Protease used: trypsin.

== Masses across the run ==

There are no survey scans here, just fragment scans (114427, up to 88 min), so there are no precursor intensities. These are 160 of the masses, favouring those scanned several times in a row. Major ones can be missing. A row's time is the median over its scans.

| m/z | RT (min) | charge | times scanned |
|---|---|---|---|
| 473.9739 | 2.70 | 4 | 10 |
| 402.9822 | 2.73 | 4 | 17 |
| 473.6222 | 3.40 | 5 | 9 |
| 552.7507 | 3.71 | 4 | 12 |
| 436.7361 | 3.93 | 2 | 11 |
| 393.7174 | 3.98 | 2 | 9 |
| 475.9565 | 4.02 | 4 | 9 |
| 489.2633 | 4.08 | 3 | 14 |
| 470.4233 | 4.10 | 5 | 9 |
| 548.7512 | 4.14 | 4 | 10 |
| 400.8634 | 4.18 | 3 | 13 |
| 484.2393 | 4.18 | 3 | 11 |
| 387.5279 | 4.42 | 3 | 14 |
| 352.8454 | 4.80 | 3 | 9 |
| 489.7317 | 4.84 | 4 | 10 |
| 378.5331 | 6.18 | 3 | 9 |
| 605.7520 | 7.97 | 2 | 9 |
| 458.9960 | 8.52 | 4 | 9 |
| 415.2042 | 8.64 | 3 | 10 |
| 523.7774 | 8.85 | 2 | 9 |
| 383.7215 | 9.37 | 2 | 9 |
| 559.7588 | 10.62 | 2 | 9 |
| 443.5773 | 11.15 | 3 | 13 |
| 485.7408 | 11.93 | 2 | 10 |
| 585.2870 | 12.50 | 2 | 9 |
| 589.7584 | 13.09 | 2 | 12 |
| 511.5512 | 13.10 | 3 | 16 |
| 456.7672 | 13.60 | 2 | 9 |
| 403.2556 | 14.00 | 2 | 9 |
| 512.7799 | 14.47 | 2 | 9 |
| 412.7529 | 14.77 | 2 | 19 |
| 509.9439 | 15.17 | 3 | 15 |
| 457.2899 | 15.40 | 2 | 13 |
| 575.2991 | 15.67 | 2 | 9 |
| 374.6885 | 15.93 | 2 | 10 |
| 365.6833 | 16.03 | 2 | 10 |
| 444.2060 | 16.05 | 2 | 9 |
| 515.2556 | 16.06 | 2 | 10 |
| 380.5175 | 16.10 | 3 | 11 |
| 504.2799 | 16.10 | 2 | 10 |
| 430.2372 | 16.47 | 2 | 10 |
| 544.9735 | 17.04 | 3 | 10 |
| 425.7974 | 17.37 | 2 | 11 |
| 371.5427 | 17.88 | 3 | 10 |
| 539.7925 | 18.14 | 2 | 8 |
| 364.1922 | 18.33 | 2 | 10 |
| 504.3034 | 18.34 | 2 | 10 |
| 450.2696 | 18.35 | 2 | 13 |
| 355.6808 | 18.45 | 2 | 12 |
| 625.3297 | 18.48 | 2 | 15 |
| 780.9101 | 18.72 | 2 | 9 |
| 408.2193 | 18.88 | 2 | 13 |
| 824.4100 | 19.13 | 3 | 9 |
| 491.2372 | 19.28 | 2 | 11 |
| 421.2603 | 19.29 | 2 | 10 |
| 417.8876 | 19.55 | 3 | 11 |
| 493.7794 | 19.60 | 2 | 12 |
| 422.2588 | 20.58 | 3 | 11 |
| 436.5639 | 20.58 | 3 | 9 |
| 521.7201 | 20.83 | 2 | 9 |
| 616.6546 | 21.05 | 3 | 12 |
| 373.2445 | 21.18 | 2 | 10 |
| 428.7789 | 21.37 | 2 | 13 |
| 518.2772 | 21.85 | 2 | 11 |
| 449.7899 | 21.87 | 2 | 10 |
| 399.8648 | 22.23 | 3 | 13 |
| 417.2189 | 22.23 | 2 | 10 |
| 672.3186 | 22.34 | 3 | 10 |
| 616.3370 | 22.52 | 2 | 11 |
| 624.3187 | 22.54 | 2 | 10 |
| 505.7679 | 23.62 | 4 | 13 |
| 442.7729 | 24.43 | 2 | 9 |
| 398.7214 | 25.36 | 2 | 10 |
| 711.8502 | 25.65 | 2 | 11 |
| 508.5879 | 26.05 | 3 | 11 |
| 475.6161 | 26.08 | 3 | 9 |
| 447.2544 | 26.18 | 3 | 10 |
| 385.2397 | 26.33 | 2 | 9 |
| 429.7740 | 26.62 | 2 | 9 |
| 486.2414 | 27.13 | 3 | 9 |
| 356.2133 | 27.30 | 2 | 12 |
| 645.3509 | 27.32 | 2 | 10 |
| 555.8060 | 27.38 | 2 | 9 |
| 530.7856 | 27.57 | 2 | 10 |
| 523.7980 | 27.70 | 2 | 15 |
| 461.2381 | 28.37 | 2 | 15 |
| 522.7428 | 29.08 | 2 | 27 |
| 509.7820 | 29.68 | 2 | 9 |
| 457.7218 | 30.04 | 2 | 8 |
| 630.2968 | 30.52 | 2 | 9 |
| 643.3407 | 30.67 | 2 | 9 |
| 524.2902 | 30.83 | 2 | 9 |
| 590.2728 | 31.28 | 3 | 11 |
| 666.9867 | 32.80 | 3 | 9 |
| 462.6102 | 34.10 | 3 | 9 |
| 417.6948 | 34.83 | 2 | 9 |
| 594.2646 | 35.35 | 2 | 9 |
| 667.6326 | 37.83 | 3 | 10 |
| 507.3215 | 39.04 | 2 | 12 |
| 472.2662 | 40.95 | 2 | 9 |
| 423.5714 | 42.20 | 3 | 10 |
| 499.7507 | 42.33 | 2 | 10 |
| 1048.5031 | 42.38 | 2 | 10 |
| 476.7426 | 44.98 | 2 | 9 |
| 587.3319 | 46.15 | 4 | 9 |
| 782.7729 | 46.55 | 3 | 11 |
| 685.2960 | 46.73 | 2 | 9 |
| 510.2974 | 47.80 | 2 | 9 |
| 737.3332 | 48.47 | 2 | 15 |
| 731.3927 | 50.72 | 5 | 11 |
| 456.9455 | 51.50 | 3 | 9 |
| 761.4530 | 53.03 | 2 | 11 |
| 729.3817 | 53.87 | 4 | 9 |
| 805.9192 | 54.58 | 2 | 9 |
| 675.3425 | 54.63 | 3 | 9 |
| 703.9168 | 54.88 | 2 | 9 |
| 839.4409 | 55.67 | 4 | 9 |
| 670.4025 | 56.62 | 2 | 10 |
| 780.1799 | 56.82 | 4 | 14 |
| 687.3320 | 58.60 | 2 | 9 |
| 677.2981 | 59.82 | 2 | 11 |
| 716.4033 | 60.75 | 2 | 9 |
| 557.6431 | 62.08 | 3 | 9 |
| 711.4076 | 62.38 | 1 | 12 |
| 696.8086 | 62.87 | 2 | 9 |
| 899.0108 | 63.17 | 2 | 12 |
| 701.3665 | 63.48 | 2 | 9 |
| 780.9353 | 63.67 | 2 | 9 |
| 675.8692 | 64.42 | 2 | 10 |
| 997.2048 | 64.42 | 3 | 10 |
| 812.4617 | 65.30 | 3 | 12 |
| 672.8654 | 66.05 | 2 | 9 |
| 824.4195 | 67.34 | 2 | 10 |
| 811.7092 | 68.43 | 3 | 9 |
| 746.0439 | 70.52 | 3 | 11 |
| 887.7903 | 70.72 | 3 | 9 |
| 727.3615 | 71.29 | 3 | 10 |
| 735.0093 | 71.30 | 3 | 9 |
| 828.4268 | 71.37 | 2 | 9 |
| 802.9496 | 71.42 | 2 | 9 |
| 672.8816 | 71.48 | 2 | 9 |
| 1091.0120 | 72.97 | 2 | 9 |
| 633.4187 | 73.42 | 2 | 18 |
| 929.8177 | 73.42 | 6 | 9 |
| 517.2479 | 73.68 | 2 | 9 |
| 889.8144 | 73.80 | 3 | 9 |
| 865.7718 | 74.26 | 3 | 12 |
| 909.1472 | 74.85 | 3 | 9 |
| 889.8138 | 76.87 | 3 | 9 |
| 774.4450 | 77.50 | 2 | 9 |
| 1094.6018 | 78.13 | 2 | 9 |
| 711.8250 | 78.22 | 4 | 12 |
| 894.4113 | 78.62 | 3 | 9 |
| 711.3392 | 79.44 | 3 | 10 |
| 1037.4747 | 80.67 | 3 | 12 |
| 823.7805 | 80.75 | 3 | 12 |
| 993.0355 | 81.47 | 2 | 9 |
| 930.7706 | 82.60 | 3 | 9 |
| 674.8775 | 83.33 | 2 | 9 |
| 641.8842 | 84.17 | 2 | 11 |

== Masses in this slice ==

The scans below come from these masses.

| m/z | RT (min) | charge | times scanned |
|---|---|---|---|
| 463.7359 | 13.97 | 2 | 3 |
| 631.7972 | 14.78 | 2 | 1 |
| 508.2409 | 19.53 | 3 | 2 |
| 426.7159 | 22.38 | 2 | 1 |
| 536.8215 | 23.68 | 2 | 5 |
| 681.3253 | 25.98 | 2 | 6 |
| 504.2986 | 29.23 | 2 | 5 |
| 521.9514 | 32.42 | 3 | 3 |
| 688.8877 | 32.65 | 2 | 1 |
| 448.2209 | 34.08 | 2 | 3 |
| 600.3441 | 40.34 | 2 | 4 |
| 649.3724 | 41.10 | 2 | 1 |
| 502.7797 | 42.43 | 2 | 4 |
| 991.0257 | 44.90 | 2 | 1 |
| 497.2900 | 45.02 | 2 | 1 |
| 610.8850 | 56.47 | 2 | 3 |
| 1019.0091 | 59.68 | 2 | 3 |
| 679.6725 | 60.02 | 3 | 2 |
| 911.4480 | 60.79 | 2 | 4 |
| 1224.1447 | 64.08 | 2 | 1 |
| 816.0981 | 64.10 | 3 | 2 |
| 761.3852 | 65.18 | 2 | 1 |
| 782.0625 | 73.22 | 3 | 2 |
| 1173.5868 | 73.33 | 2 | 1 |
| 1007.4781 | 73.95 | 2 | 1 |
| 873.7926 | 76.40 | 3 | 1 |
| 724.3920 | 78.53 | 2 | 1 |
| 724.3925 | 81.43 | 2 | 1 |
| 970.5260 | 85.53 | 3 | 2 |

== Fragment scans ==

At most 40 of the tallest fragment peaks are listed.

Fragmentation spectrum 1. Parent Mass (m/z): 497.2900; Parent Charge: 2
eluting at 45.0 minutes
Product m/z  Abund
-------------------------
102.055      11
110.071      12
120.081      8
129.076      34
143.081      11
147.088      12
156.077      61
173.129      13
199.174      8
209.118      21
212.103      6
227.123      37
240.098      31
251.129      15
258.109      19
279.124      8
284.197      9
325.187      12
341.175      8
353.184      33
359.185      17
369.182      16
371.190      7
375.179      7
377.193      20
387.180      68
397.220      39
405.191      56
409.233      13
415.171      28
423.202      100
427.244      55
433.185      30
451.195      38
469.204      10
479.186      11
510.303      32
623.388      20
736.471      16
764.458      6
Call: EQLLLGLAH 99%
Assignments:
102.06 a1
110.07 immonium H
156.08 y1
240.10 b2-H2O
258.11 b2
284.20 internal LLG
353.18 b3-H2O
371.19 b3
397.22 y4
510.30 y5
623.39 y6
736.47 y7

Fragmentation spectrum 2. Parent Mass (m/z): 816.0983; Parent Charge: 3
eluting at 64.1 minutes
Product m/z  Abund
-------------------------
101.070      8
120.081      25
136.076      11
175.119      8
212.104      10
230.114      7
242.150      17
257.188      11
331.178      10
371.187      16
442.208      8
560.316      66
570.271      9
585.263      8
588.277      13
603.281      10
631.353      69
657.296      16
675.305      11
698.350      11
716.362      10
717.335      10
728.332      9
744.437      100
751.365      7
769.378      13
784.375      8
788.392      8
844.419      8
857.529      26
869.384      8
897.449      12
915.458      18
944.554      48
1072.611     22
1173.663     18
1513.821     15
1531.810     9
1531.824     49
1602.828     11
Call: LQEMTIQAPGGFTQSIIAGTLNR 99%
Assignments:
101.07 immonium Q
120.08 immonium F
175.12 y1
212.10 internal PGG
230.11 internal TQ
242.15 b2
371.19 b3
560.32 y5
585.26 b5-H2O
588.28 internal PGGFTQ
603.28 b5
631.35 y6
698.35 b6-H2O
716.36 b6
744.44 y7
844.42 b7
857.53 y8
897.45 b8-H2O
915.46 b8
944.55 y9
1072.61 y10
1173.66 y11
1513.82 y15-H2O
1531.82 y15

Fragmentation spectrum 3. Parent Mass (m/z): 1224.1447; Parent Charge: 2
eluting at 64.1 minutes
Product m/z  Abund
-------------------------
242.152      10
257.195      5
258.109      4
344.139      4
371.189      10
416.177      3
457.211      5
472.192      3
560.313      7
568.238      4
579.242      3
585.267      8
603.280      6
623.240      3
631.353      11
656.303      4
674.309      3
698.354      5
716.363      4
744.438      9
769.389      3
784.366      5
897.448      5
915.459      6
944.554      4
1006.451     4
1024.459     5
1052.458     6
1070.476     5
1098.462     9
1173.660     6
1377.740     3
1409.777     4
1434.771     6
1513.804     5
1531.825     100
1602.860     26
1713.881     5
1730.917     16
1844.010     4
Call: LQEMTIQAPGGFTQSIIAGTLNR as its M+1 isotope 99%
Assignments:
242.15 b2
258.11 internal QE
371.19 b3
560.31 y5
585.27 b5-H2O
603.28 b5
631.35 y6
698.35 b6-H2O
716.36 b6
744.44 y7
897.45 b8-H2O
915.46 b8
944.55 y9
1173.66 y11
1377.74 y13
1434.77 y14
1513.80 y15-H2O
1531.83 y15
1602.86 y16
1713.88 y17-NH3
1730.92 y17
1844.01 y18

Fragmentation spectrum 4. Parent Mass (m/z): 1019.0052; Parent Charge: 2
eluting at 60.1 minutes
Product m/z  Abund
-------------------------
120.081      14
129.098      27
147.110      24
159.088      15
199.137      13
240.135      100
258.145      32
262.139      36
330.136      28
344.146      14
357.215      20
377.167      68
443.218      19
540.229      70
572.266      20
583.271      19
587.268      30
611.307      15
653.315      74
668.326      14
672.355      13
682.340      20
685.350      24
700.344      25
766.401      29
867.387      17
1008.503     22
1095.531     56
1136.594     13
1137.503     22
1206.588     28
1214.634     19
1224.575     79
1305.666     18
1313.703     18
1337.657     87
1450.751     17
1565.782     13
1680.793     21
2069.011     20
Call: ASVVDDIIESNQILYN[+0.9840]DK 99%
Assignments:
240.14 b3-H2O
258.15 b3
262.14 y2
344.15 internal DDI
357.22 b4
377.17 y3
540.23 y4
587.27 b6
653.32 y5
672.36 a7
682.34 b7-H2O
700.34 b7
766.40 y6
1008.50 y8
1095.53 y9
1224.58 y10
1337.66 y11
1450.75 y12
1565.78 y13
1680.79 y14

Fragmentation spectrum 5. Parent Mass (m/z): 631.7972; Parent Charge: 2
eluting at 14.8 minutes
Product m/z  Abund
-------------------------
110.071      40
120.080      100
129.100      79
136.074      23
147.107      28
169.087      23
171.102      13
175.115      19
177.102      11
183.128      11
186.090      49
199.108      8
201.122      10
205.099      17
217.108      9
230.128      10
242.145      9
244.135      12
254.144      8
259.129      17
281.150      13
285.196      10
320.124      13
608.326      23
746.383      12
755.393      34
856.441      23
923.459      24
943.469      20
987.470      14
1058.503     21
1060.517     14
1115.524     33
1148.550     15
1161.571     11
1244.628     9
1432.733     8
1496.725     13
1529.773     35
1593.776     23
Call: FGDSTFSSSTVK 99%
Assignments:
120.08 immonium F
177.10 a2
205.10 b2
320.12 b3
608.33 y6
755.39 y7
856.44 y8
943.47 y9
1058.50 y10
1115.52 y11

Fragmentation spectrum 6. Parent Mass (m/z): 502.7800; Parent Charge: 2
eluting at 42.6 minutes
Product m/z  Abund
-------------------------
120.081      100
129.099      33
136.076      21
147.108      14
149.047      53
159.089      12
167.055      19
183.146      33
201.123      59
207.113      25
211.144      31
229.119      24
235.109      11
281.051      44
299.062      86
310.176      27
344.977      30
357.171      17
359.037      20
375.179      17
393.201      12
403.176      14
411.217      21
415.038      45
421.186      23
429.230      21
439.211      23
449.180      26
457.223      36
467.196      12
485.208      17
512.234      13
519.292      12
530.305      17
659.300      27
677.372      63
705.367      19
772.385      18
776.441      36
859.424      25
Call: DLVFNLQR 90%
Assignments:
120.08 immonium F
201.12 a2
229.12 b2
310.18 b3-H2O
530.31 y4
677.37 y5
776.44 y6

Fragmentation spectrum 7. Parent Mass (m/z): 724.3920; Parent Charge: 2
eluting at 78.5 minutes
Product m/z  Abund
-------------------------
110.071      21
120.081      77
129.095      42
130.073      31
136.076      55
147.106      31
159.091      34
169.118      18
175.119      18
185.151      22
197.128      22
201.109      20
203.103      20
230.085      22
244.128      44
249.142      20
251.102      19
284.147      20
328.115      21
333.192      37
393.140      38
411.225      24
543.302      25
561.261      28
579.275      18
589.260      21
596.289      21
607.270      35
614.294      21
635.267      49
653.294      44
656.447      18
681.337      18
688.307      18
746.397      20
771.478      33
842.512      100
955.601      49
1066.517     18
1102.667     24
Call: EDTFIADLVVGLR 99%
Assignments:
120.08 immonium F
175.12 y1
328.12 b3-H2O
656.45 y6
771.48 y7
842.51 y8
955.60 y9
1102.67 y10

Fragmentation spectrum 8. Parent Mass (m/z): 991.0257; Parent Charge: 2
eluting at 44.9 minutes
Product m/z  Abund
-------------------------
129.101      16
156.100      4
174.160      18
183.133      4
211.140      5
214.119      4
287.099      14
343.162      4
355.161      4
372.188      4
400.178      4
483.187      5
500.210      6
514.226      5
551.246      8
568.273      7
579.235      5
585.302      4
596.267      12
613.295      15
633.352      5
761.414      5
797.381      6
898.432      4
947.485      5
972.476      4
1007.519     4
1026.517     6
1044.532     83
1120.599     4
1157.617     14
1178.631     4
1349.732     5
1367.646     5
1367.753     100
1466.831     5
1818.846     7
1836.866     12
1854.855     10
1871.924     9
Call: not identified
Seems to contain ions of: GNDINVPLLPGEQSGQLTK (2+, m/z 990.52): b3 287.10, b5 514.23, b6 613.30, y7 761.41, y9 947.49, y10 1044.53, y11 1157.62, y13 1367.75, y14 1466.83

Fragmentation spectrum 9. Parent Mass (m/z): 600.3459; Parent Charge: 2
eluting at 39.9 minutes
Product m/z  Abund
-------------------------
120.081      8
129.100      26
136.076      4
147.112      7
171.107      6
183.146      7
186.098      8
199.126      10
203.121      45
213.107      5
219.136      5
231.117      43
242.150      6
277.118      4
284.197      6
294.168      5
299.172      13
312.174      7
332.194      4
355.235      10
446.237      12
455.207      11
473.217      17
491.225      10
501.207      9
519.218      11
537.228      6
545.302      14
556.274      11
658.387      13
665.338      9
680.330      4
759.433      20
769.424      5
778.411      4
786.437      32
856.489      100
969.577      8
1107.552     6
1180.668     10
Call: MVIPTIVNAGGK 99%
Assignments:
147.11 y1
203.12 a2
213.11 b2-H2O
231.12 b2
332.19 y4
446.24 y5
545.30 y6
658.39 y7
759.43 y8
856.49 y9
969.58 y10

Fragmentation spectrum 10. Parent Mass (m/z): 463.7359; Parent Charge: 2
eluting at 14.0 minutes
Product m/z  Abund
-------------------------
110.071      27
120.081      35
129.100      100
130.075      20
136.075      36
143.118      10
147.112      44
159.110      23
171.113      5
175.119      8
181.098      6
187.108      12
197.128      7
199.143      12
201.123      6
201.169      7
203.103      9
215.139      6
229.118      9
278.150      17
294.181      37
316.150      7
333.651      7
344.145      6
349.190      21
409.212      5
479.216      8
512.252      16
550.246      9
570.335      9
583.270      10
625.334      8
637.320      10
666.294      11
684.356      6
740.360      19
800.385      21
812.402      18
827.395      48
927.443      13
Call: VSDLYAMK 99%
Assignments:
129.10 y1-H2O
136.08 immonium Y
147.11 y1
159.11 a2
187.11 b2
278.15 y2
316.15 internal SDL
349.19 y3
512.25 y4
625.33 y5
740.36 y6
827.40 y7

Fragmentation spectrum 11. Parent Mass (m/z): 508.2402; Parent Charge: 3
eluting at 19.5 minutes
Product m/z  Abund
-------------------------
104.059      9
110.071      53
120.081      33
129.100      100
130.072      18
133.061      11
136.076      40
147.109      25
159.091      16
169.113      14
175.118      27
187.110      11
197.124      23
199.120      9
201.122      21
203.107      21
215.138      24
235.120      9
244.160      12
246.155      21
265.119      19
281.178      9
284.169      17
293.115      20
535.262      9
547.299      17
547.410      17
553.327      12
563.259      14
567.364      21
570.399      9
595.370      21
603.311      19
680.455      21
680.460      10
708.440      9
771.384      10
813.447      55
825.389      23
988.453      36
Call: VNSPHYYDSWVR 90%
Assignments:
110.07 immonium H
136.08 immonium Y
159.09 immonium W
175.12 y1
535.26 b5
547.30 y4
563.26 y8++
825.39 y6
988.45 y7

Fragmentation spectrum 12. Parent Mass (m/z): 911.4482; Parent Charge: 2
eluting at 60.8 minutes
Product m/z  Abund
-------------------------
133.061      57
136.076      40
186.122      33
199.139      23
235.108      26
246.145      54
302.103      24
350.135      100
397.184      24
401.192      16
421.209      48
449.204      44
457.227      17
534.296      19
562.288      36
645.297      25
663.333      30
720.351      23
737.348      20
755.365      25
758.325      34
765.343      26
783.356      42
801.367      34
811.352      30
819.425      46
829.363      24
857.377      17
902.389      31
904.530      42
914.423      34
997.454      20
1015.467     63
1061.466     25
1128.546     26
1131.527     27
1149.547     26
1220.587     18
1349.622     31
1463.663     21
Call: YADIVTGVNDTAENLIN 98%
Assignments:
133.06 y1
136.08 immonium Y
235.11 b2
246.15 y2
350.14 b3
534.30 a5
562.29 b5
663.33 b6
720.35 b7
819.43 b8
1131.53 b11-H2O
1149.55 b11
1220.59 b12
1349.62 b13
1463.66 b14

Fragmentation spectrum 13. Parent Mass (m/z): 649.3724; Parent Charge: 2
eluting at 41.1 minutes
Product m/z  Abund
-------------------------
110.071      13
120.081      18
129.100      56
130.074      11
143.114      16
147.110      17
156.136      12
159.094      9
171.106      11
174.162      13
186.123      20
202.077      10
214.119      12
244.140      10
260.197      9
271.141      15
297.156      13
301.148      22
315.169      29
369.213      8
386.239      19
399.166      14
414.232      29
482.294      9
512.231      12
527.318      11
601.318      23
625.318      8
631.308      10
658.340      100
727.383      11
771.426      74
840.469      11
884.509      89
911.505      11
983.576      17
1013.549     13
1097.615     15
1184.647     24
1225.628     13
Call: ISNVLLGPDELK 99%
Assignments:
147.11 y1
186.12 internal NV-CO
214.12 internal NV
260.20 y2
297.16 b3-H2O
301.15 internal SNV
315.17 b3
386.24 a4
414.23 b4
527.32 b5
601.32 y5
658.34 y6
771.43 y7
884.51 y8
983.58 y9
1097.62 y10
1184.65 y11

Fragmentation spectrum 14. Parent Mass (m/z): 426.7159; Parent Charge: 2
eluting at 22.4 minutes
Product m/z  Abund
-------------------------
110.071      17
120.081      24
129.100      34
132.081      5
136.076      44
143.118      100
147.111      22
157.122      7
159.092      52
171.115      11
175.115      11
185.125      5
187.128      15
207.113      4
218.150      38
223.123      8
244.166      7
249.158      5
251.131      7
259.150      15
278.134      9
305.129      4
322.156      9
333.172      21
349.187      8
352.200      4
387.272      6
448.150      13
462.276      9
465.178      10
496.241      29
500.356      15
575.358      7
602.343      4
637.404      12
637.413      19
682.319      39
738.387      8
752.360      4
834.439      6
Call: GLWYDAK 98%
Assignments:
136.08 immonium Y
143.12 a2
147.11 y1
159.09 immonium W
171.12 b2
218.15 y2
333.17 y3
465.18 internal WYD
496.24 y4
682.32 y5

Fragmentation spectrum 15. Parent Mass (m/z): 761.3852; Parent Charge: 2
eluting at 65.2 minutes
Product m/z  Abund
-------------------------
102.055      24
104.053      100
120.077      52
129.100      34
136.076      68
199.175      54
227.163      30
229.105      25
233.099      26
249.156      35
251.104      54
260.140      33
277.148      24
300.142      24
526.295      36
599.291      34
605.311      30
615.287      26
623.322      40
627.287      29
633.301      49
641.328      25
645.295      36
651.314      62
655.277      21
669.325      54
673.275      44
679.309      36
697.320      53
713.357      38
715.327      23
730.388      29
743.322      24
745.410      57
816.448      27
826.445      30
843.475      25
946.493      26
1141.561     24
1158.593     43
Call: IINNAFGIEEGLMT 85%
Assignments:
102.06 y1-H2O
104.05 immonium M
233.10 y2-H2O
251.10 y2
526.30 b5
679.31 y6
713.36 b7-NH3
730.39 b7
826.45 b8-NH3
843.48 b8
1141.56 b11-NH3
1158.59 b11

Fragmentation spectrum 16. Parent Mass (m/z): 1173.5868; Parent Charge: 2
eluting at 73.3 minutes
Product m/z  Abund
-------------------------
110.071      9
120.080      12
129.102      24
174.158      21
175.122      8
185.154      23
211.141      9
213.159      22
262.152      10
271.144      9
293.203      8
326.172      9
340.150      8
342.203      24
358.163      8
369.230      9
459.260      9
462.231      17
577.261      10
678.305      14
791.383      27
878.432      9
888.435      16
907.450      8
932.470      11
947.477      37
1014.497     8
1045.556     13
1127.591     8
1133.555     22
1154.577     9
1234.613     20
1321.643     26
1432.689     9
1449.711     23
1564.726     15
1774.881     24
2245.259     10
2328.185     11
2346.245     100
Call: LVEIDPLDQSTWGVLTDAESR as its M+2 isotope 99%
Assignments:
175.12 y1
213.16 b2
262.15 y2
326.17 internal IDP
340.15 internal EID-H2O
342.20 b3
358.16 internal EID
462.23 y4
577.26 y5
678.31 y6
791.38 y7
947.48 y9
1133.56 y10
1234.61 y11
1321.64 y12
1432.69 y13-NH3
1449.71 y13
1564.73 y14
1774.88 y16

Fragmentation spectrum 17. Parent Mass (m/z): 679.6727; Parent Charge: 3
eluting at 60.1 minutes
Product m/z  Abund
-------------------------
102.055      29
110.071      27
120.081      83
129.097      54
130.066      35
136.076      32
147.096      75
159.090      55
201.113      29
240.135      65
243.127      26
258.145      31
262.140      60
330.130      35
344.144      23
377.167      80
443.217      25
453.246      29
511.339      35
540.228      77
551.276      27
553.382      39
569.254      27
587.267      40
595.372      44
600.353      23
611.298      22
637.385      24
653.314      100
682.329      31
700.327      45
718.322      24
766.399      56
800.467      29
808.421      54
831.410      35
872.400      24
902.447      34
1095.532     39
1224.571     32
The same neutral mass as scan 4, at another charge and at about the same time. The peaks in common include that scan's b6, y2, y3, y4, y5, y6, y9 and y10.
Call: ASVVDDIIESNQILYN[+0.9840]DK 99%
Assignments:
102.06 immonium E
136.08 immonium Y
240.14 b3-H2O
258.15 b3
262.14 y2
330.13 internal VDD
344.14 internal DDI
377.17 y3
540.23 y4
569.25 b6-H2O
587.27 b6
653.31 y5
766.40 y6
1095.53 y9
1224.57 y10

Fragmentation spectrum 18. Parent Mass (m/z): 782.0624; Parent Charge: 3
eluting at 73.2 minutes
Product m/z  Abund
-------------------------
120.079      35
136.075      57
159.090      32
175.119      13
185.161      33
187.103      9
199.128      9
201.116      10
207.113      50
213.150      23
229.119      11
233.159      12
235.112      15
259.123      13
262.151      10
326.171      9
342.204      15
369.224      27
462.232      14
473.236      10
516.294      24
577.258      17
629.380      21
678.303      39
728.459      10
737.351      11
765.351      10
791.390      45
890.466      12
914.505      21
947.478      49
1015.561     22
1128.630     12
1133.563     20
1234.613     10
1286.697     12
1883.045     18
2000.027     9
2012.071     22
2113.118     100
Call: LVEIDPLDQSTWGVLTDAESR 99%
Assignments:
159.09 immonium W
175.12 y1
262.15 y2
326.17 internal IDP
342.20 b3
462.23 y4
577.26 y5
678.30 y6
791.39 y7
890.47 y8
947.48 y9
1133.56 y10
1234.61 y11

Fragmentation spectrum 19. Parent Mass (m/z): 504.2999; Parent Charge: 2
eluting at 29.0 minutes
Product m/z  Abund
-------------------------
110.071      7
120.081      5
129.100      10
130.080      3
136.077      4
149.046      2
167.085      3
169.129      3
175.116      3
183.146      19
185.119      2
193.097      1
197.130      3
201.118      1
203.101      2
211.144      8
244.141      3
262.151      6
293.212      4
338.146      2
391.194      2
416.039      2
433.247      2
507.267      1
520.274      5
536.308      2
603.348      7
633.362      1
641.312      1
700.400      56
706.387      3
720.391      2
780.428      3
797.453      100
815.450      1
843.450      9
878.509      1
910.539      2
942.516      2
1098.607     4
Call: PLPPVLESR 99%
Assignments:
197.13 internal PV
211.14 b2
244.14 y2-H2O
262.15 y2
391.19 y3
536.31 internal PPVLE
603.35 y5
700.40 y6
780.43 y7-NH3
797.45 y7
910.54 y8

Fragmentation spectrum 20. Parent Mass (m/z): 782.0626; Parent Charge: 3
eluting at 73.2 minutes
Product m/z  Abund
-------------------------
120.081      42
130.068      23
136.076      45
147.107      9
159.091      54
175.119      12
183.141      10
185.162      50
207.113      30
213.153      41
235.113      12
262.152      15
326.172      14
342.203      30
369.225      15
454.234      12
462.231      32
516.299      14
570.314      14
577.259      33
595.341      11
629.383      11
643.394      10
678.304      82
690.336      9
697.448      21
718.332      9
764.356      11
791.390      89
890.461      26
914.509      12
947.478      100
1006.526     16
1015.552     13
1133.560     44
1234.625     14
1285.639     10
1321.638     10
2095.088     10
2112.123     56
The same precursor as scan 18 and at about the same time. The peaks in common include scan 18's y2, y4, y5, y6, y7, y8, y9 and y10.
Call: LVEIDPLDQSTWGVLTDAESR 99%
Assignments:
159.09 immonium W
175.12 y1
262.15 y2
326.17 internal IDP
342.20 b3
462.23 y4
570.31 b5
577.26 y5
678.30 y6
791.39 y7
890.46 y8
947.48 y9
1133.56 y10
1321.64 y12

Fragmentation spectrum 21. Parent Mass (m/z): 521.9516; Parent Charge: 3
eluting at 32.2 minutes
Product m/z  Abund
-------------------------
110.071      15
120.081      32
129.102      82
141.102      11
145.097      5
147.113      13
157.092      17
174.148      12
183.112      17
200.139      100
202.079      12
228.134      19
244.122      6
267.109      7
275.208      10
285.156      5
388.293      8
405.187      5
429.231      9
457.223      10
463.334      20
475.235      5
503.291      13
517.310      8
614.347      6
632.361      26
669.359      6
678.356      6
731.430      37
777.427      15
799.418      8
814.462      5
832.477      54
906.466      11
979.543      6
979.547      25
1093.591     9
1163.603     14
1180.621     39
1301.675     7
Call: NIGVSNFTVEDLKK 99%
Assignments:
120.08 immonium F
129.10 y1-H2O
147.11 y1
200.14 a2
228.13 b2
275.21 y2
285.16 b3
388.29 y3
614.35 y5-H2O
632.36 y5
731.43 y6
814.46 y7-H2O
832.48 y7
979.55 y8
1093.59 y9
1163.60 y10-NH3
1180.62 y10

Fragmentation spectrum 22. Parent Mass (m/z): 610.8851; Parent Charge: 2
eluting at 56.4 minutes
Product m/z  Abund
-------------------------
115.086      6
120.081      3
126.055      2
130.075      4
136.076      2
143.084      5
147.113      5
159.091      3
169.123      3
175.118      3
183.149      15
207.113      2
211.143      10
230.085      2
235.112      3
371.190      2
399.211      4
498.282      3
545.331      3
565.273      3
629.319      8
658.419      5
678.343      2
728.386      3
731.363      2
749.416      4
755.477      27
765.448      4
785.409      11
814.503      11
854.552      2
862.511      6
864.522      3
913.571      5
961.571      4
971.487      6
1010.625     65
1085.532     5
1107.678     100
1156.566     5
Call: IPPVGVIGELVK 90%; alternatively LPPVGVIGELVK 5%
These differ only by I and L, which have the same mass.
Assignments (top candidate):
147.11 y1
183.15 a2
211.14 b2
545.33 y5
658.42 y6
814.50 y8
862.51 b9
913.57 y9
1010.63 y10
1107.68 y11
Apparently also in the isolation window: AANDSFAANWGVMVSHR (3+, m/z 611.62): y1 175.12, y3 399.21, y4 498.28, y5 629.32, y6 728.39, y7 785.41, y8 971.49, y9 1085.53, y10 1156.57

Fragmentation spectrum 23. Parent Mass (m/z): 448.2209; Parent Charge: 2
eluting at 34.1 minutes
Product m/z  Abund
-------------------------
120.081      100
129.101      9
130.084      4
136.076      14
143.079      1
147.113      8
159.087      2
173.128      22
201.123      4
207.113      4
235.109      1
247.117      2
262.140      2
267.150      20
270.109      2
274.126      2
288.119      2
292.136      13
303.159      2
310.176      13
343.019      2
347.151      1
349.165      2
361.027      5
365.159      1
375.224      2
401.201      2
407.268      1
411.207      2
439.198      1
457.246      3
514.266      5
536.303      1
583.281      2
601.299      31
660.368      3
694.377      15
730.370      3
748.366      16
Call: FFSGFYK 99%
Assignments:
120.08 immonium F
129.10 y1-H2O
130.08 y1-NH3
136.08 immonium Y
147.11 y1
207.11 internal FS-CO
235.11 internal FS
267.15 a2
310.18 y2
439.20 b4
457.25 y3
514.27 y4
601.30 y5
748.37 y6

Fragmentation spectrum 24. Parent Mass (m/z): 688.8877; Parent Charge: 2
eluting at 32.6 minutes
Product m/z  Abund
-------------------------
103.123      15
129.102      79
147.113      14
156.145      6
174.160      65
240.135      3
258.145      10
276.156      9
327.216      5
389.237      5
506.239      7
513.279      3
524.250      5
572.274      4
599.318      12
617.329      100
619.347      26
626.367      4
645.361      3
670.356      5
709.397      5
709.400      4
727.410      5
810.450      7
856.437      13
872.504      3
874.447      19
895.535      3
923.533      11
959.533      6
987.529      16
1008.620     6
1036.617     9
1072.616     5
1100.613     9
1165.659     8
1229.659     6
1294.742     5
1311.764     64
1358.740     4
Call: RINELTM[+15.9949]LIEK as its M+1 isotope 99%
Assignments:
129.10 y1-H2O
147.11 y1
258.15 y2-H2O
276.16 y2
389.24 y3
513.28 b4
626.37 b5
709.40 b6-H2O
727.41 b6
810.45 b7-CH4SO
856.44 b7-H2O
874.45 b7
923.53 b8-CH4SO
959.53 a8
987.53 b8
1036.62 b9-CH4SO
1072.62 a9
1100.61 b9
1165.66 b10-CH4SO
1229.66 b10

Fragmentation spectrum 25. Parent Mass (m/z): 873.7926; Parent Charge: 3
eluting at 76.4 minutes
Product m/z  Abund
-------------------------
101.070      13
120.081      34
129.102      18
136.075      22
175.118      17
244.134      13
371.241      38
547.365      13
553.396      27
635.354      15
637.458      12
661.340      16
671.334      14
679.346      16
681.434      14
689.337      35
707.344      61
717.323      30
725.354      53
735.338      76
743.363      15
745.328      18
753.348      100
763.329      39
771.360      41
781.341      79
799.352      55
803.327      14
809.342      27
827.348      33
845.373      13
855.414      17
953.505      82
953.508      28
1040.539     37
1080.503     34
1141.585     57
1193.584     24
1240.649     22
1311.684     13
Call: LVQFFSEGGDILAVTSPEGLADPVR as its M+2 isotope 90%
Assignments:
101.07 immonium Q
120.08 immonium F
175.12 y1
371.24 y3
635.35 b5
953.51 y9
1040.54 y10
1080.50 b10
1141.59 y11
1193.58 b11
1240.65 y12
1311.68 y13

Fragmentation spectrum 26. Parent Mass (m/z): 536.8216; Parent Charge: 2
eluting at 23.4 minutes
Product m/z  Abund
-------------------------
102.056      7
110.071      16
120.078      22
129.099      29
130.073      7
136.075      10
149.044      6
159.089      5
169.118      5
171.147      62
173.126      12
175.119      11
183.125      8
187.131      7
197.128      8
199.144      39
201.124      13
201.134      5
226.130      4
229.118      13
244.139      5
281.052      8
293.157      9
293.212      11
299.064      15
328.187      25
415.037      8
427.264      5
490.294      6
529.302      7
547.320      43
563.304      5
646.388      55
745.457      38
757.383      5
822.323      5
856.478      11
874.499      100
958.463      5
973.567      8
Call: VVEVVGTLTR 99%
Assignments:
102.06 immonium E
171.15 a2
175.12 y1
199.14 b2
201.12 internal VE-CO
229.12 internal VE
328.19 b3
490.29 y4
547.32 y5
646.39 y6
745.46 y7
874.50 y8
973.57 y9

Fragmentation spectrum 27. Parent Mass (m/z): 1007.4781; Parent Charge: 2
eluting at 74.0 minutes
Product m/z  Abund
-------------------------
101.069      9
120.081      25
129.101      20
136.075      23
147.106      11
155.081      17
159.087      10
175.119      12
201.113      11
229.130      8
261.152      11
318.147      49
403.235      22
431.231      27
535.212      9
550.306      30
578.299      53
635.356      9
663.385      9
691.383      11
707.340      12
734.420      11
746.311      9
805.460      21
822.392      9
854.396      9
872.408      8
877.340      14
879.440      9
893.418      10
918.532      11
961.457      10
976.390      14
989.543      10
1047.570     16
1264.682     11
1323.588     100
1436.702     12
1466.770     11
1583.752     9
Call: PGYIFIPADFADEMVSNK 90%
Assignments:
120.08 immonium F
129.10 y1-H2O
136.08 immonium Y
155.08 b2
261.15 y2
318.15 b3
403.24 a4
431.23 b4
550.31 a5
578.30 b5
663.39 a6
691.38 b6
707.34 y6
893.42 y8
1323.59 y12
1436.70 b13
1583.75 y14

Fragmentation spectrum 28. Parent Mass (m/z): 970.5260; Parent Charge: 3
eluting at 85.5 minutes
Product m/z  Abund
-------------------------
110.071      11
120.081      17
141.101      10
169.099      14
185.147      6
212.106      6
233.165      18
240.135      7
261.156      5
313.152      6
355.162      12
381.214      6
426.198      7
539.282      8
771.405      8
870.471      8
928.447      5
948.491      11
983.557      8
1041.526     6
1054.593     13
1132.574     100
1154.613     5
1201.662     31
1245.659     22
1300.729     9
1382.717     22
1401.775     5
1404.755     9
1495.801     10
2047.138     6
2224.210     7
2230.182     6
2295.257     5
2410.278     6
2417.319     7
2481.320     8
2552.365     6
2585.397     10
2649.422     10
Call: FLPAADALLEM[+15.9949]IILHLPSPVTAQNYR 90%
Assignments:
110.07 immonium H
120.08 immonium F
233.17 a2
240.14 internal PAA
355.16 internal PAAD
381.21 internal PSPV
426.20 internal PAADA
539.28 internal PAADAL
948.49 y8
1132.57 y10
1245.66 y11
1382.72 y12
1495.80 y13
2047.14 y18-CH4SO
2224.21 y19
2295.26 y20
2410.28 y21
2417.32 y22-CH4SO
2481.32 y22
2552.37 y23
2585.40 y24-CH4SO
2649.42 y24

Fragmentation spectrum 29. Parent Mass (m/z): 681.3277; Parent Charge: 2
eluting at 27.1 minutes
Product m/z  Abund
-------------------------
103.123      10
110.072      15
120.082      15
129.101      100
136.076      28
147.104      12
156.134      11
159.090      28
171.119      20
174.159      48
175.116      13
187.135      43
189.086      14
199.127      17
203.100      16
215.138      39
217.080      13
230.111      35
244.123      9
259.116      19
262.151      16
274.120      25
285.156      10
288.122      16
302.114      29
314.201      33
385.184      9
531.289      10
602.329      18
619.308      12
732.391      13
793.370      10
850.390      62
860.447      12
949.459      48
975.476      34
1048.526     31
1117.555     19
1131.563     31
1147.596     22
Call: TEGVDQLESLDR 99%
Assignments:
175.12 y1
203.10 a2
288.12 b3
619.31 y5
732.39 y6
860.45 y7
975.48 y8
1131.56 y10
Apparently also in the isolation window: TIVVVGTVTDDSR (2+, m/z 681.37): b2 215.14, y2 262.15, y7 793.37, y8 850.39, y9 949.46, y10 1048.53, y11 1147.60

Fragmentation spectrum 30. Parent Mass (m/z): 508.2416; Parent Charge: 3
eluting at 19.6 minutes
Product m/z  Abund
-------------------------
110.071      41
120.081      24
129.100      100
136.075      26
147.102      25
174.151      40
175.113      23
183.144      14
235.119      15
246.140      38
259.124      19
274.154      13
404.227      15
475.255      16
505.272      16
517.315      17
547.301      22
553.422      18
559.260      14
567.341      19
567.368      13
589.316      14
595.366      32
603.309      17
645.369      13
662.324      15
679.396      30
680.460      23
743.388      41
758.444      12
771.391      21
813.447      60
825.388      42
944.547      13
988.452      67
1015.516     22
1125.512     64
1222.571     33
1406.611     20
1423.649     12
The same precursor as scan 11 and at about the same time. Shared peaks include that scan's y4, y6 and y7.
Call: VNSPHYYDSWVR 99%
Assignments:
110.07 immonium H
136.08 immonium Y
274.15 y4++
547.30 y4
662.32 y5
825.39 y6
988.45 y7
1125.51 y8
1222.57 y9
1406.61 y11-NH3
1423.65 y11

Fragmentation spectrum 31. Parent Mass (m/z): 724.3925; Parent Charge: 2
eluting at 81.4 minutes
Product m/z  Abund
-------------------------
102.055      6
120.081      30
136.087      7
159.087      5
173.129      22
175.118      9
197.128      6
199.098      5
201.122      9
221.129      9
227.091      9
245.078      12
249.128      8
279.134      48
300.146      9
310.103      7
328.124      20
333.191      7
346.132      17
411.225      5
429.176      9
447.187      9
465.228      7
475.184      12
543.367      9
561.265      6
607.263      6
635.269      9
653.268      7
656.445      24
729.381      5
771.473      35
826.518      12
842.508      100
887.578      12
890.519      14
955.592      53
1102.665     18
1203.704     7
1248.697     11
The same precursor as scan 7, but 3 min later. Shared peaks include that scan's y1, y6, y7, y8, y9 and y10.
Call: EDTFIADLVVGLR 99%
Assignments:
102.06 a1
120.08 immonium F
175.12 y1
245.08 b2
475.18 b4-H2O
543.37 y5
656.45 y6
771.47 y7
842.51 y8
955.59 y9
1102.67 y10
1203.70 y11

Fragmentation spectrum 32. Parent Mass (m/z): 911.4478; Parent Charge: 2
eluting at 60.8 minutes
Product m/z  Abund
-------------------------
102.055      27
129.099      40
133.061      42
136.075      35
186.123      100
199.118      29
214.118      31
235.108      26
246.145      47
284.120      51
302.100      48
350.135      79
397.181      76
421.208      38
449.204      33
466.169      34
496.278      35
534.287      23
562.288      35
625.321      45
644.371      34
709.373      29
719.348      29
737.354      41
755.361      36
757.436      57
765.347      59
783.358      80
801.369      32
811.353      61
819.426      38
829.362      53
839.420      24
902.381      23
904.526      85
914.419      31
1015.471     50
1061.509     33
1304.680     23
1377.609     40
The same precursor as scan 12 and at about the same time. Recurring here: scan 12's b2, b3, b5, b8, y1 and y2.
Call: YADIVTGVNDTAENLIN 90%
Assignments:
102.06 immonium E
133.06 y1
136.08 immonium Y
235.11 b2
246.15 y2
350.14 b3
562.29 b5
819.43 b8

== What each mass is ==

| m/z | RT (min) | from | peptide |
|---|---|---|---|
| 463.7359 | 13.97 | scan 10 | VSDLYAMK |
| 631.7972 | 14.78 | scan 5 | FGDSTFSSSTVK |
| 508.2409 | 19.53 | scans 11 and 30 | VNSPHYYDSWVR |
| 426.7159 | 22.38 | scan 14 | GLWYDAK |
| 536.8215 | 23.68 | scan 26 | VVEVVGTLTR |
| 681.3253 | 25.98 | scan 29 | TEGVDQLESLDR |
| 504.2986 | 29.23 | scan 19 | PLPPVLESR |
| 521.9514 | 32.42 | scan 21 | NIGVSNFTVEDLKK |
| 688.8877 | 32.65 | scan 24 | RINELTM[+15.9949]LIEK as its M+1 isotope |
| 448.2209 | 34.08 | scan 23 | FFSGFYK |
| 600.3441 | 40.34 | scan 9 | MVIPTIVNAGGK |
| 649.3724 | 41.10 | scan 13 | ISNVLLGPDELK |
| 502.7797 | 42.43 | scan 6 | DLVFNLQR |
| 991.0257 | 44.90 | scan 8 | no label |
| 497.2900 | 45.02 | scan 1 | EQLLLGLAH |
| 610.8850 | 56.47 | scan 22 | IPPVGVIGELVK |
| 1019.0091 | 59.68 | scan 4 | ASVVDDIIESNQILYN[+0.9840]DK |
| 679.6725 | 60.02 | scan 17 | ASVVDDIIESNQILYN[+0.9840]DK |
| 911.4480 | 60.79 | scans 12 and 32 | YADIVTGVNDTAENLIN |
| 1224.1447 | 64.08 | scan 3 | LQEMTIQAPGGFTQSIIAGTLNR as its M+1 isotope |
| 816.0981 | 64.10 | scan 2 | LQEMTIQAPGGFTQSIIAGTLNR |
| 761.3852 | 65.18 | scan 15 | IINNAFGIEEGLMT |
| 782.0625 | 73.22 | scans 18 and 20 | LVEIDPLDQSTWGVLTDAESR |
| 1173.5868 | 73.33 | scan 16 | LVEIDPLDQSTWGVLTDAESR as its M+2 isotope |
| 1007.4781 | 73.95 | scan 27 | PGYIFIPADFADEMVSNK |
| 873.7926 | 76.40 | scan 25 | LVQFFSEGGDILAVTSPEGLADPVR as its M+2 isotope |
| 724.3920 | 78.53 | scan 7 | EDTFIADLVVGLR |
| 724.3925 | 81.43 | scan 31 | EDTFIADLVVGLR |
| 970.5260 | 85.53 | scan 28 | FLPAADALLEM[+15.9949]IILHLPSPVTAQNYR |